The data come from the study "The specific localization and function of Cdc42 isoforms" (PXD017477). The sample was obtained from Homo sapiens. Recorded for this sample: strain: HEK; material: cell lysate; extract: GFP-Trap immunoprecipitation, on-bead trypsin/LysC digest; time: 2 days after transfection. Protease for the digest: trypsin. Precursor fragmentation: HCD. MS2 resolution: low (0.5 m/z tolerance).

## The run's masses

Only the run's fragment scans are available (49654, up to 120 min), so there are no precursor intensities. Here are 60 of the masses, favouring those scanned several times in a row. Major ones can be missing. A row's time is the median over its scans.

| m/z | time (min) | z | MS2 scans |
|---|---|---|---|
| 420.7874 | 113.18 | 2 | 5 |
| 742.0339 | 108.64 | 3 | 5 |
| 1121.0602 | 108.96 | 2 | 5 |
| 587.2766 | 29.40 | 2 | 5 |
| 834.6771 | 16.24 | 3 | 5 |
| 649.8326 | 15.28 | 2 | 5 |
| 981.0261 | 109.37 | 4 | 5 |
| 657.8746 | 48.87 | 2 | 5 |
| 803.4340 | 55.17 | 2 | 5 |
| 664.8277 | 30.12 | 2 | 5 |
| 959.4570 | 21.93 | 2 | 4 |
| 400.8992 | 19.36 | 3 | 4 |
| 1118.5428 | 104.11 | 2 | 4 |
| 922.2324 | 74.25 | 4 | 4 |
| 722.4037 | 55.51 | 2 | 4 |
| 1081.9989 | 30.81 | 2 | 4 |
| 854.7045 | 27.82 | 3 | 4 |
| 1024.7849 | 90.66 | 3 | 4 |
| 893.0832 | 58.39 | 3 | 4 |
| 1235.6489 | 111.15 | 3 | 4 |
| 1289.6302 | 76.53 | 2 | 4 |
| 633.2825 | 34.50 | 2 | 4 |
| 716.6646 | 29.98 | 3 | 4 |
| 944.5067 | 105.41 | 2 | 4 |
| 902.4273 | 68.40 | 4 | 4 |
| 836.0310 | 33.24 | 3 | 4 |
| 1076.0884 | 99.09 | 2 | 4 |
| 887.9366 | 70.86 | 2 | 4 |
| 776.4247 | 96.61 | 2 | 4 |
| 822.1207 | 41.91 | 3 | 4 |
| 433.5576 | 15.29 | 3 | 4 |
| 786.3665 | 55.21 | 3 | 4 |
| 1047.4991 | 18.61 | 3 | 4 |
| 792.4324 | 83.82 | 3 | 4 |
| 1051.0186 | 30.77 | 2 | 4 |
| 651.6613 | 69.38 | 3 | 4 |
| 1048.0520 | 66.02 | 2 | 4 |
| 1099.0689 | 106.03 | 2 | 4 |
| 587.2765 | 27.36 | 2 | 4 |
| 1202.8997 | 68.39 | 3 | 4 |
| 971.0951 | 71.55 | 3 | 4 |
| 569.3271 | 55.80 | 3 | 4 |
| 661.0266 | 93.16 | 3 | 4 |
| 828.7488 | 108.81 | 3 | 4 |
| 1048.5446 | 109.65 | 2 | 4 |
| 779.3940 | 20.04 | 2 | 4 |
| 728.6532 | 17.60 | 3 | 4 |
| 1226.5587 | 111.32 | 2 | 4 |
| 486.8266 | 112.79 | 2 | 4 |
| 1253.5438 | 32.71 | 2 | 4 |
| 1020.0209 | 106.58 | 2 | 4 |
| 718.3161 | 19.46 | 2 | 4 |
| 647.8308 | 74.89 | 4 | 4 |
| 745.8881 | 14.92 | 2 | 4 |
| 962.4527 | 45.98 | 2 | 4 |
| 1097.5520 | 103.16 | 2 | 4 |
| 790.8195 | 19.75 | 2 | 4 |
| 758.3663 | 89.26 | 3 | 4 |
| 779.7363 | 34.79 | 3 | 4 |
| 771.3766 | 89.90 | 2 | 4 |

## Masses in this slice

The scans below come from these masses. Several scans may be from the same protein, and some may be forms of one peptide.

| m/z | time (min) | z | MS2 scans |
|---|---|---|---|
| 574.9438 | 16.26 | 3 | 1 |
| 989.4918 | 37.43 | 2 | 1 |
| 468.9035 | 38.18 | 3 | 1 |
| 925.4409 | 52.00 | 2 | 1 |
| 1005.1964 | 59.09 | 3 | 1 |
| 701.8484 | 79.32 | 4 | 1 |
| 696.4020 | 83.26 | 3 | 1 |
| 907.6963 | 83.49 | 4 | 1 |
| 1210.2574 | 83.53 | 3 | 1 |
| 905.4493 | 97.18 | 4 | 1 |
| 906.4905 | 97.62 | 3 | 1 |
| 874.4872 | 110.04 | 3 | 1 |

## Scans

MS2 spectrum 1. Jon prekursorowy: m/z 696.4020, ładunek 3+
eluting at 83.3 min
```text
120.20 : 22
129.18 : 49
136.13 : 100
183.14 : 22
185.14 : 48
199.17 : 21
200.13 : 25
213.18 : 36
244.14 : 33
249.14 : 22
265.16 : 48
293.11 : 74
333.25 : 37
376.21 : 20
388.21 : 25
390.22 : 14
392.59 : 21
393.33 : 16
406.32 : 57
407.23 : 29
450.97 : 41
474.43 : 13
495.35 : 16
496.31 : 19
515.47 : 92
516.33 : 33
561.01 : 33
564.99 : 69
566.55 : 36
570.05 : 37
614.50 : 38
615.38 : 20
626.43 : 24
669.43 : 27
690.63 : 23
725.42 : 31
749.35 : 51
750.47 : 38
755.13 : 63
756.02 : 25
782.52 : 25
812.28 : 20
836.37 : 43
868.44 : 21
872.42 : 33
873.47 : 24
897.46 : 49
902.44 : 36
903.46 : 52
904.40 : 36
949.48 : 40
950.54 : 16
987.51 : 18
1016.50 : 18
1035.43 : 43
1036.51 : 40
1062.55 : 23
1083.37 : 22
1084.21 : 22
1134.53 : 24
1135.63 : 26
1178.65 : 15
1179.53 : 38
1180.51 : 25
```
Peak labels:
390.22 y3 +NEK
836.37 y7
949.48 y8 +I
1062.55 y9 +L
902.44 y16(2+)
669.43 b6
782.52 b7 +L
897.46 b8 +D
570.05 b10(2+) +KL
626.43 b11(2+) +I
495.35 b13(3+) +TM
690.63 p-H2O(3+)
950.54 y8+i
First choice: QRVTAILDKLITMTINEK
Match confidence: fairly confident, 90%
Also possible: none
Source protein: Neurofibromin (NF1, P21359)

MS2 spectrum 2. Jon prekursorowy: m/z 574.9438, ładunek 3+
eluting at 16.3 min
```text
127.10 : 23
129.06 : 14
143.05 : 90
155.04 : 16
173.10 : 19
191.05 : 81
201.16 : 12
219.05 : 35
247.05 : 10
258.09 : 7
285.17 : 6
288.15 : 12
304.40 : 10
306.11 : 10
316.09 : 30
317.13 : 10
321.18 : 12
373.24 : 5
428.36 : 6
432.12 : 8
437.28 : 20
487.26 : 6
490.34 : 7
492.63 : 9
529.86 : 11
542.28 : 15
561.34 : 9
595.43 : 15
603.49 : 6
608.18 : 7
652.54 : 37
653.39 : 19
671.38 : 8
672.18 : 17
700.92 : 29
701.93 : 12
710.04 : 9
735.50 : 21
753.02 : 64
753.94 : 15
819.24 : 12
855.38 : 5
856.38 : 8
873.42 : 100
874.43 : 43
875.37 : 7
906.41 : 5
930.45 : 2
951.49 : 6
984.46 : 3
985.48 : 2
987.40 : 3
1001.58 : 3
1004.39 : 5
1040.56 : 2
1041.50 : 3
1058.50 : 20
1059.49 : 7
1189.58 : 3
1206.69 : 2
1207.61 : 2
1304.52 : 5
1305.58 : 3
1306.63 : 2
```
Peak labels:
490.34 y4
561.34 y5 +A
873.42 y8 +PSQ
437.28 y8(2+)
1001.58 y9 +Q
1058.50 y10 +G
529.86 y10(2+)
1189.58 y11 +M
595.43 y11(2+)
1304.52 y12 +D
652.54 y12(2+)
753.02 y14(2+) +SL
219.05 b2 +SM
306.11 b3 +S
129.06 y1-H2O
258.09 y2-NH3
671.38 y6-H2O
672.18 y6-NH3
855.38 y8-H2O
856.38 y8-NH3
428.36 y8-H2O(2+)
984.46 y9-NH3
1040.56 y10-H2O
1041.50 y10-NH3
288.15 b3-H2O
608.18 b12-H2O(2+)
191.05 a2
201.16 b2-H2O or b4-H2O(2+)
874.43 y8+i
985.48 y9-NH3+i
1059.49 y10+i
1305.58 y12+i
First choice: SMSLDMGQPSQANTKK
Match confidence: confident, 99%
Also possible: none
Source protein: Neurofibromin (NF1, P21359)

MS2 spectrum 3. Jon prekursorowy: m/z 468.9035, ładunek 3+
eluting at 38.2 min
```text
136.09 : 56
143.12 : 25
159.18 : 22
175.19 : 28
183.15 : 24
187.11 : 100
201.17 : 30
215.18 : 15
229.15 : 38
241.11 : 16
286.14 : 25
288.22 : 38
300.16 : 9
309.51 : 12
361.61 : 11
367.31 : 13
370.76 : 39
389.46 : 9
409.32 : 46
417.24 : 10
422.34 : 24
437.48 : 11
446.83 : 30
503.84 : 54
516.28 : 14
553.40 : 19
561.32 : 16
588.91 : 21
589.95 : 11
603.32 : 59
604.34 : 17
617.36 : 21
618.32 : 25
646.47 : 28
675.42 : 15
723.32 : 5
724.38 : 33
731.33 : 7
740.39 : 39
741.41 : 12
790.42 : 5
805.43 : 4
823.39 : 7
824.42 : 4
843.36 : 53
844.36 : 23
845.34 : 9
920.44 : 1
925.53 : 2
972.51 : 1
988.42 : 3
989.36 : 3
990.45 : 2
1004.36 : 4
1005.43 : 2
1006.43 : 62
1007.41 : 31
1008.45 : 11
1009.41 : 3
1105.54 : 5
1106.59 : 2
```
Peak labels:
175.19 y1 +R
288.22 y2 +L
417.24 y3 +E
516.28 y4 +V
603.32 y5 +S
740.39 y6 +H
370.76 y6(2+)
843.36 y7 +C
422.34 y7(2+)
1006.43 y8 +Y
503.84 y8(2+)
1105.54 y9 +V
553.40 y9(2+)
588.91 y10(2+) +A
646.47 y11(2+) +D
229.15 b2 +ID
300.16 b3 +A
988.42 b9
723.32 y6-NH3
989.36 y8-NH3
201.17 a2
136.09 Y immonium
604.34 y5+i
741.41 y6+i
844.36 y7+i
990.45 y8-NH3+i
1007.41 y8+i
1106.59 y9+i
First choice: IDAVYCHSVELR
Match confidence: fairly confident, 90%
Also possible: none
Source protein: Neurofibromin (NF1, P21359)

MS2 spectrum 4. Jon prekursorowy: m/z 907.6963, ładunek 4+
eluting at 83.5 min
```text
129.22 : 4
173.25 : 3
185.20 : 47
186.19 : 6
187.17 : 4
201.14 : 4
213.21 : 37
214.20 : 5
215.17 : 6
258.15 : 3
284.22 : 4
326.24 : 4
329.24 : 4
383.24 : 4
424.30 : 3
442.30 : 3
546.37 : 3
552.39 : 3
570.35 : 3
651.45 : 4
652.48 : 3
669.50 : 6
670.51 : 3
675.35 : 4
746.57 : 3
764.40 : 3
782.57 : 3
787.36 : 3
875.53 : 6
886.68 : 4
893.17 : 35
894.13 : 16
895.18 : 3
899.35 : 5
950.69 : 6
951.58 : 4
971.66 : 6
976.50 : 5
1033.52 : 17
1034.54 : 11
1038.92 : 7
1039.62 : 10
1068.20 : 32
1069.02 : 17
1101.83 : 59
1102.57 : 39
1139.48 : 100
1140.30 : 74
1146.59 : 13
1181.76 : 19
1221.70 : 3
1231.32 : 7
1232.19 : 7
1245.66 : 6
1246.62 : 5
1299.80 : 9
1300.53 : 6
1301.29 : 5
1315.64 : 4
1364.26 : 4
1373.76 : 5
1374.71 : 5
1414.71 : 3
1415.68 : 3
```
Peak labels:
675.35 y5
893.17 y15(2+)
950.69 y16(2+) +D
1181.76 y20(2+)
1231.32 y21(2+) +V
1299.80 y22(2+) +H
1068.20 y27(3+)
1101.83 y28(3+) +T
1139.48 y29(3+) +I
213.21 b2 +IV
326.24 b3 +I
1300.53 y11-NH3
185.20 a2
First choice: IVITSSDWQHVSFEVDPTRLEPSESLEENQR
Match confidence: fairly confident, 90%
Also possible: none
Source protein: Neurofibromin (NF1, P21359)

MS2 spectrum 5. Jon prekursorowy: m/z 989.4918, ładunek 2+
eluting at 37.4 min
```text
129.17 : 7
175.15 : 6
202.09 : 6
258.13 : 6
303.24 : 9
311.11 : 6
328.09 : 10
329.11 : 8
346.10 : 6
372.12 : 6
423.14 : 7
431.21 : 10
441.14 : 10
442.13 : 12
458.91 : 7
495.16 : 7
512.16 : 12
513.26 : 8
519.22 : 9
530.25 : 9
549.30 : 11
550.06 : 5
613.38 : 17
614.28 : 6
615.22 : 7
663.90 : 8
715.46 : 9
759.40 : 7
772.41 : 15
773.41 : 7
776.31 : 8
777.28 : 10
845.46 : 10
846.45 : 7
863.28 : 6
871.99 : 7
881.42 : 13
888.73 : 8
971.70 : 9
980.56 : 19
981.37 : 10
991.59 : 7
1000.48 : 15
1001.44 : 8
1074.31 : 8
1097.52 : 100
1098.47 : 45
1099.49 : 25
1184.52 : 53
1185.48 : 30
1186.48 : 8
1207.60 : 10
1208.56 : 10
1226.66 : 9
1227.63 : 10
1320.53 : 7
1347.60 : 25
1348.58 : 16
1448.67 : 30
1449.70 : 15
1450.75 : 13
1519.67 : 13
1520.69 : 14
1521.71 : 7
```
Peak labels:
303.24 y2 +RK
519.22 y4 +SE
715.46 y6 +PV
772.41 y7 +G
1000.48 y9 +PM
1097.52 y10 +P
549.30 y10(2+)
1184.52 y11 +S
1347.60 y12 +Y
1448.67 y13 +T
1519.67 y14 +A
845.46 y16(2+) +GL
202.09 b2 +SN
346.10 b4 +SG
530.25 b6 +LA
881.42 b9 +TYS
129.17 y1-H2O
328.09 b4-H2O
441.14 b5-H2O
442.13 b5-NH3
512.16 b6-H2O
613.38 b7-H2O
776.31 b8-H2O
777.28 b8-NH3
863.28 b9-H2O
431.21 a5
980.56 p-H2O(2+)
773.41 y7+i
1001.44 y9+i
1098.47 y10+i
1185.48 y11+i
1348.58 y12+i
1449.70 y13+i
1520.69 y14+i
First choice: SNSGLATYSPPMGPVSERK
Match confidence: confident, 99%
Also possible: none
Source protein: Neurofibromin (NF1, P21359)

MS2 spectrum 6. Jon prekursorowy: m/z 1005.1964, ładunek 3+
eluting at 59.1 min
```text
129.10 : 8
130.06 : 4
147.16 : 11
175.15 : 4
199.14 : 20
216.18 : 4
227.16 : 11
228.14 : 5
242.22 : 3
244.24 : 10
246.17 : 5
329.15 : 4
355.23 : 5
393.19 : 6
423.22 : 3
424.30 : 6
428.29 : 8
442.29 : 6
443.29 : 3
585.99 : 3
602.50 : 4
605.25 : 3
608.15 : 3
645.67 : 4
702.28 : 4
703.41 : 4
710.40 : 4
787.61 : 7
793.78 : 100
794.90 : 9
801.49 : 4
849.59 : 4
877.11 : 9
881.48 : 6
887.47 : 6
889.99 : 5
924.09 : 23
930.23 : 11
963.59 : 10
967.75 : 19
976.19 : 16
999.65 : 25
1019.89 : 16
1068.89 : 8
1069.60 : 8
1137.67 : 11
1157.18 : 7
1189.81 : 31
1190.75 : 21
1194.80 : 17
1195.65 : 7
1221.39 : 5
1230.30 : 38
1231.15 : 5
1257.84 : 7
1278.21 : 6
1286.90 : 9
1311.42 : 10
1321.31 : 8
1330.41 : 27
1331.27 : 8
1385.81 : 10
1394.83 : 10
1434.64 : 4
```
Peak labels:
147.16 y1 +K
246.17 y2 +V
393.19 y3 +F
645.67 y10(2+)
710.40 y11(2+) +E
1019.89 y16(2+)
1068.89 y17(2+) +V
1137.67 y18(2+) +H
1194.80 y19(2+) +N
1230.30 y20(2+) +A
1286.90 y21(2+) +I
1330.41 y22(2+) +S
967.75 y24(3+) +LQ
227.16 b2 +IL
355.23 b3 +Q
442.29 b4 +S
877.11 b8
976.19 b9 +V
1311.42 b22(2+)
129.10 y1-H2O
608.15 b6-H2O
199.14 a2
First choice: ILQSIANHVLFTKEEHMRPFNDFVK
Match confidence: confident, 99%
Also possible: none
Source protein: Neurofibromin (NF1, P21359)

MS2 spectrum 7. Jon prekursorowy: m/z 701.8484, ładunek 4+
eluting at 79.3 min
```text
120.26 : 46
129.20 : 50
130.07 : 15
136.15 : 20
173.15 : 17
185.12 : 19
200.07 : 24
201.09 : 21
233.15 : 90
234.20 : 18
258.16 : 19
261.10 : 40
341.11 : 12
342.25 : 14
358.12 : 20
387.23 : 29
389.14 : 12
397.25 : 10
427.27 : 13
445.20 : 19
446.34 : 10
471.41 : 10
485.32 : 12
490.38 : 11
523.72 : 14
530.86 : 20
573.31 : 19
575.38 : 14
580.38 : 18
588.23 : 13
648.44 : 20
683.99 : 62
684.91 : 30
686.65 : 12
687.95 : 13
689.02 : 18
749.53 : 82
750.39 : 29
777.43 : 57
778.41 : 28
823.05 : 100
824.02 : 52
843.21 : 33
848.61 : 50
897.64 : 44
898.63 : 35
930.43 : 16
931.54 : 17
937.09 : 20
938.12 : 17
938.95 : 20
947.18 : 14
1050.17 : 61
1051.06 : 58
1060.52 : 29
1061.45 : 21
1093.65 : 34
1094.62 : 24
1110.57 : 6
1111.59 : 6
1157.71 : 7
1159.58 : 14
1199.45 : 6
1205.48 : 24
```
Peak labels:
387.23 y3 +HCK
573.31 y4 +W
648.44 y10(2+)
683.99 y11(2+) +A
749.53 y12(2+) +M
823.05 y13(2+) +F
937.09 y15(2+) +EV
1050.17 y17(2+) +PE
1093.65 y18(2+) +S
1157.71 y19(2+) +K
848.61 y21(3+) +ND
897.64 y22(3+) +F
261.10 b2 +IF
490.38 b4 +ND
931.54 b8
1060.52 b9 +E
530.86 b9(2+)
1159.58 b10 +V
580.38 b10(2+)
129.20 y1-H2O
358.12 b3-NH3
233.15 a2
120.26 F immonium
1061.45 b9+i
First choice: IFNDKSPEEVFMAIRNPLEWHCK selected as M+1
Match confidence: fairly confident, 90%
Also possible: none
Source protein: Neurofibromin (NF1, P21359)

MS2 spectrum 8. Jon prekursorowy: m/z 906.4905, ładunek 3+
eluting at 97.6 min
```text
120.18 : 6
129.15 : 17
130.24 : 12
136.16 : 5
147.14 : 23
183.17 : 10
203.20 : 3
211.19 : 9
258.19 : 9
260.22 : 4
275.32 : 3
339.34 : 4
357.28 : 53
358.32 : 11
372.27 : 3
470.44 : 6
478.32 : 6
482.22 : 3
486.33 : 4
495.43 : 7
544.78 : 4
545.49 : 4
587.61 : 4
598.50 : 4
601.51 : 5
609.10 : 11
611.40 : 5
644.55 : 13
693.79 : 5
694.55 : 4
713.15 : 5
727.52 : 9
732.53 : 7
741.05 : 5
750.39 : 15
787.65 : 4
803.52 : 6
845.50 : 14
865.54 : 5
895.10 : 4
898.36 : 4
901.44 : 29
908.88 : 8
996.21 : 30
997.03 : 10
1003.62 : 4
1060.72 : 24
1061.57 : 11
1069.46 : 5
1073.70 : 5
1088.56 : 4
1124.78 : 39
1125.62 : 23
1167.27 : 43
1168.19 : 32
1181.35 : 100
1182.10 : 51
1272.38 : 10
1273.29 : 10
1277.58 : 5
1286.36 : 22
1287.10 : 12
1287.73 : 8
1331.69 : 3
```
Peak labels:
147.14 y1 +K
260.22 y2 +I
357.28 y3 +P
470.44 y4 +L
598.50 y5 +Q
727.52 y6 +E
1331.69 y11
845.50 y21(3+)
478.32 b4
803.52 b7 +PVE
1088.56 b9 +WV
544.78 b9(2+)
609.10 b10(2+) +Q
1287.73 b11 +A
644.55 b11(2+)
693.79 b12(2+) +V
996.21 b17(2+)
1060.72 b18(2+) +E
1124.78 b19(2+) +Q
750.39 b19(3+)
1181.35 b20(2+) +L
1286.36 b22(2+) +PI
129.15 y1-H2O
339.34 y3-H2O
120.18 F immonium
358.32 y3+i
First choice: [Acetyl]-AAHRPVEWVQAVVSRFDEQLPIK
Match confidence: confident, 99%
Also possible: none
Source protein: Neurofibromin (NF1, P21359)

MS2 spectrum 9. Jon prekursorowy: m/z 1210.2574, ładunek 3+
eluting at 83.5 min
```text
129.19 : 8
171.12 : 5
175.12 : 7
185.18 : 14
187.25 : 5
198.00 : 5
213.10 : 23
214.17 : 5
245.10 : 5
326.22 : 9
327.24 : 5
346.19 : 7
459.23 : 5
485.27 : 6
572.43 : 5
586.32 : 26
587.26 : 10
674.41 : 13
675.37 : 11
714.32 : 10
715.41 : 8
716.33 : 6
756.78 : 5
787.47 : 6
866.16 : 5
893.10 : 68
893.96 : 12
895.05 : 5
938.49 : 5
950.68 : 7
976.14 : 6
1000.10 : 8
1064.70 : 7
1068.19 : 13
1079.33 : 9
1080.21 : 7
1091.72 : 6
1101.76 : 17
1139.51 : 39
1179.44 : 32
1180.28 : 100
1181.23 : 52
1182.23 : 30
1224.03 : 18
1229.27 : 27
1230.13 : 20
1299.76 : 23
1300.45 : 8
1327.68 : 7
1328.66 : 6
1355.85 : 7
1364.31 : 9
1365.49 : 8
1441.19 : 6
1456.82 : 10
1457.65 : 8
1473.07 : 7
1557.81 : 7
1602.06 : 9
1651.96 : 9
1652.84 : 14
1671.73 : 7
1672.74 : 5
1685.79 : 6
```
Peak labels:
175.12 y1 +R
893.10 y15(2+)
950.68 y16(2+) +D
1000.10 y17(2+) +V
1064.70 y18(2+) +E
1299.76 y22(2+)
1456.82 y24(2+) +WQ
1557.81 y26(2+) +SD
1068.19 y27(3+) +S
1651.96 y28(2+) +T
1101.76 y28(3+)
1139.51 y29(3+) +I
213.10 b2 +IV
326.22 b3 +I
1300.45 y11-NH3
185.18 a2
First choice: IVITSSDWQHVSFEVDPTRLEPSESLEENQR selected as M+1
Match confidence: fairly confident, 90%
Also possible: none
Source protein: Neurofibromin (NF1, P21359)

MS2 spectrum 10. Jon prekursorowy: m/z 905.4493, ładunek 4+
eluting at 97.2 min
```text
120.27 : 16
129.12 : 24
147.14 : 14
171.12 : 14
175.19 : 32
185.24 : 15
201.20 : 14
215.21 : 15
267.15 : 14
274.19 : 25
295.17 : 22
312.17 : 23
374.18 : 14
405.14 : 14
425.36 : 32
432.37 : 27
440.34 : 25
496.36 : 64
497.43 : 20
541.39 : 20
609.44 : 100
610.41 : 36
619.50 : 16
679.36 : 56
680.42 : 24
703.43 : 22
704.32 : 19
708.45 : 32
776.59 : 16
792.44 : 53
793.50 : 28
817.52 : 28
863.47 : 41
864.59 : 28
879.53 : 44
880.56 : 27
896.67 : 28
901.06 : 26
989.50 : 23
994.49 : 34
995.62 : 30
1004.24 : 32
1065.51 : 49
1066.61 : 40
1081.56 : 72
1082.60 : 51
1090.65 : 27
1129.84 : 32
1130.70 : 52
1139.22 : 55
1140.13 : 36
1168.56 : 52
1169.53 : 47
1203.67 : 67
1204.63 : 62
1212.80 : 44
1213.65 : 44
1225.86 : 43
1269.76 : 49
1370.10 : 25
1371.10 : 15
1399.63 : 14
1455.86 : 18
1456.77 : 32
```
Peak labels:
175.19 y1 +R
312.17 y2 +H
425.36 y3 +L
496.36 y4 +A
609.44 y5 +L
708.45 y6 +V
879.53 y8 +GN
440.34 y8(2+)
994.49 y9 +D
1081.56 y10 +S
541.39 y10(2+)
1225.86 y23(2+)
817.52 y23(3+)
679.36 b5
792.44 b6 +I
863.47 b7 +A
432.37 b7(2+)
1065.51 b9 +SD
1168.56 b10 +C
1139.22 b21(2+)
1212.80 b22(2+) +F
1370.10 b25(2+) +ISD
1455.86 b27(2+) +GN
295.17 y2-NH3
1203.67 b22-H2O(2+)
129.12 a1
901.06 p-H2O(4+)
120.27 F immonium
497.43 y4+i
610.41 y5+i
680.42 b5+i
793.50 b6+i
864.59 b7+i
880.56 y8+i
1066.61 b9+i
1082.60 y10+i
1169.53 b10+i
First choice: RFFLDIASDCPTSDAVNHSLSFISDGNVLALHR selected as M+1
Match confidence: leaning, 70%
Also possible: RFFLDIASDCPTSDAVN[+0.9840]HSLSFISDGNVLALHR (doubtful, 15%)
The 1 Da shift has two readings: isotope or deamidation.
Source protein: Neurofibromin (NF1, P21359)

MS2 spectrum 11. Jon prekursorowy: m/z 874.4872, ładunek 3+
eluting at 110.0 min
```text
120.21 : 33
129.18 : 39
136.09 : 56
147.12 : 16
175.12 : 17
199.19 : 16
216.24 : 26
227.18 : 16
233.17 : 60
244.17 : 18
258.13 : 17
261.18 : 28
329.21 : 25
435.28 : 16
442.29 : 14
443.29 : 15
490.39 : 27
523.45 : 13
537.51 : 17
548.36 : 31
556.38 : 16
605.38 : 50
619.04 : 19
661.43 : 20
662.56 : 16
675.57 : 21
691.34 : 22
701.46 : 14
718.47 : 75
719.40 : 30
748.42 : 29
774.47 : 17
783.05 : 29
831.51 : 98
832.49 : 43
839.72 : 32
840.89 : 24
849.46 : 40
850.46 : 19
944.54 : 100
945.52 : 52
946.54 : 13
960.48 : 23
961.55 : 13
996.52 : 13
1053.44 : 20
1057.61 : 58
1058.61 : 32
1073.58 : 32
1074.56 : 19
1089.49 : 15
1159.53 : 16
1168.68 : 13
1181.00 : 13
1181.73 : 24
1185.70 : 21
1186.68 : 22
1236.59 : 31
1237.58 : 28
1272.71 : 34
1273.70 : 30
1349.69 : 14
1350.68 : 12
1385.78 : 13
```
Peak labels:
147.12 y1 +K
490.39 y4 +TLE
605.38 y5 +D
718.47 y6 +L
831.51 y7 +I
944.54 y8 +I
1057.61 y9 +L
1185.70 y10 +Q
1272.71 y11 +S
1385.78 y12 +L
1181.00 y21(2+)
261.18 b2 +IF
960.48 b9
1073.58 b10 +L
537.51 b10(2+)
1236.59 b11 +Y
619.04 b11(2+)
1349.69 b12 +L
675.57 b12(2+)
783.05 b14(2+) +SQ
839.72 b15(2+) +L
129.18 y1-H2O
258.13 y2-H2O
1168.68 y10-NH3
233.17 a2
120.21 F immonium
136.09 Y immonium
719.40 y6+i
832.49 y7+i
945.52 y8+i
961.55 b9+i
1058.61 y9+i
1074.56 b10+i
1237.58 b11+i
1273.70 y11+i
1350.68 b12+i
First choice: IFGEAAEKNLYLSQLIILDTLEK
Match confidence: confident, 99%
Also possible: none
Source protein: Neurofibromin (NF1, P21359)

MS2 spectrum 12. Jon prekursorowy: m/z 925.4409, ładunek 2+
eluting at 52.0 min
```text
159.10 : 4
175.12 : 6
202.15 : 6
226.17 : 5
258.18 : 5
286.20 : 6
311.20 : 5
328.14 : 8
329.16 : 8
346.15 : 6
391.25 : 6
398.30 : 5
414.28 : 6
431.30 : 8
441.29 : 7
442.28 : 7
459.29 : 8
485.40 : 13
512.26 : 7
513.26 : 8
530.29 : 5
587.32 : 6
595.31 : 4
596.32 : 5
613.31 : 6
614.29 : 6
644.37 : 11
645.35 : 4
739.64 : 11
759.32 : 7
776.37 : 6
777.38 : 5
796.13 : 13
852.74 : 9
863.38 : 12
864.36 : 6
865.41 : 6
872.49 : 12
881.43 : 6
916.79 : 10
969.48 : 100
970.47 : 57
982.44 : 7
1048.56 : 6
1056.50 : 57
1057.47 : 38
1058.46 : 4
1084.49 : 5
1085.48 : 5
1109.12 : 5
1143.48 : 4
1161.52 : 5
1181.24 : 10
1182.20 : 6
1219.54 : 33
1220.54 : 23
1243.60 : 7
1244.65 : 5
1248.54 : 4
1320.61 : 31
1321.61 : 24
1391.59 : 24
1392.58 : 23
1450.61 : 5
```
Relative to scan 5, this peptide measures about 128.10 Da lighter. Shared peaks include that scan's b2, b4, b6 and b9. Moved by the same mass: that scan's y2 to 175.12 (y1 here), y4 to 391.25 (y3 here), y6 to 587.32 (y5 here), y7 to 644.37 (y6 here), y9 to 872.49 (y8 here).
Peak labels:
175.12 y1 +R
391.25 y3 +SE
587.32 y5 +PV
644.37 y6 +G
872.49 y8 +PM
969.48 y9 +P
485.40 y9(2+)
1056.50 y10 +S
1219.54 y11 +Y
1320.61 y12 +T
1391.59 y13 +A
202.15 b2 +SN
346.15 b4 +SG
459.29 b5 +L
530.29 b6 +A
881.43 b9 +TYS
286.20 y2-H2O
328.14 b4-H2O
441.29 b5-H2O
512.26 b6-H2O
513.26 b6-NH3
613.31 b7-H2O
776.37 b8-H2O
863.38 b9-H2O
431.30 a5
645.35 y6+i
970.47 y9+i
1057.47 y10+i
1220.54 y11+i
1321.61 y12+i
1392.58 y13+i
First choice: SNSGLATYSPPMGPVSER
Match confidence: confident, 99%
Also possible: none
Source protein: Neurofibromin (NF1, P21359)

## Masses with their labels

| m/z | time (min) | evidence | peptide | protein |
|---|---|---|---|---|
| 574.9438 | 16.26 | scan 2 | SMSLDMGQPSQANTKK | NF1 |
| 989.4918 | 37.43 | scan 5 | SNSGLATYSPPMGPVSERK | NF1 |
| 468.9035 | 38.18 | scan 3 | IDAVYCHSVELR | NF1 |
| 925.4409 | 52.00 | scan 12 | SNSGLATYSPPMGPVSER | NF1 |
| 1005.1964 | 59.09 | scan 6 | ILQSIANHVLFTKEEHMRPFNDFVK | NF1 |
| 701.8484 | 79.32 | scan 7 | IFNDKSPEEVFMAIRNPLEWHCK selected as M+1 | NF1 |
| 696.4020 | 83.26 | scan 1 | QRVTAILDKLITMTINEK | NF1 |
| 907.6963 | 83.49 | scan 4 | IVITSSDWQHVSFEVDPTRLEPSESLEENQR | NF1 |
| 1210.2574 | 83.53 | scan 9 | IVITSSDWQHVSFEVDPTRLEPSESLEENQR selected as M+1 | NF1 |
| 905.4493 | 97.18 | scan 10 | RFFLDIASDCPTSDAVNHSLSFISDGNVLALHR selected as M+1 (uncertain) | NF1 |
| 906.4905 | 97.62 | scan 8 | [Acetyl]-AAHRPVEWVQAVVSRFDEQLPIK | NF1 |
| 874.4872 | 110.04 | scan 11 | IFGEAAEKNLYLSQLIILDTLEK | NF1 |

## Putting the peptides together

- Scans 1, 2, 3, 4, 5, 6, 7, 8, 9, 10, 11 and 12: 11 peptides of Neurofibromin (NF1, P21359). These scans cover residues 2-24, 70-92, 429-440, 856-874, 1307-1337, 1445-1469, 1477-1509, 1969-1986, 2350-2372 and 2521-2536 of its 2839 residues.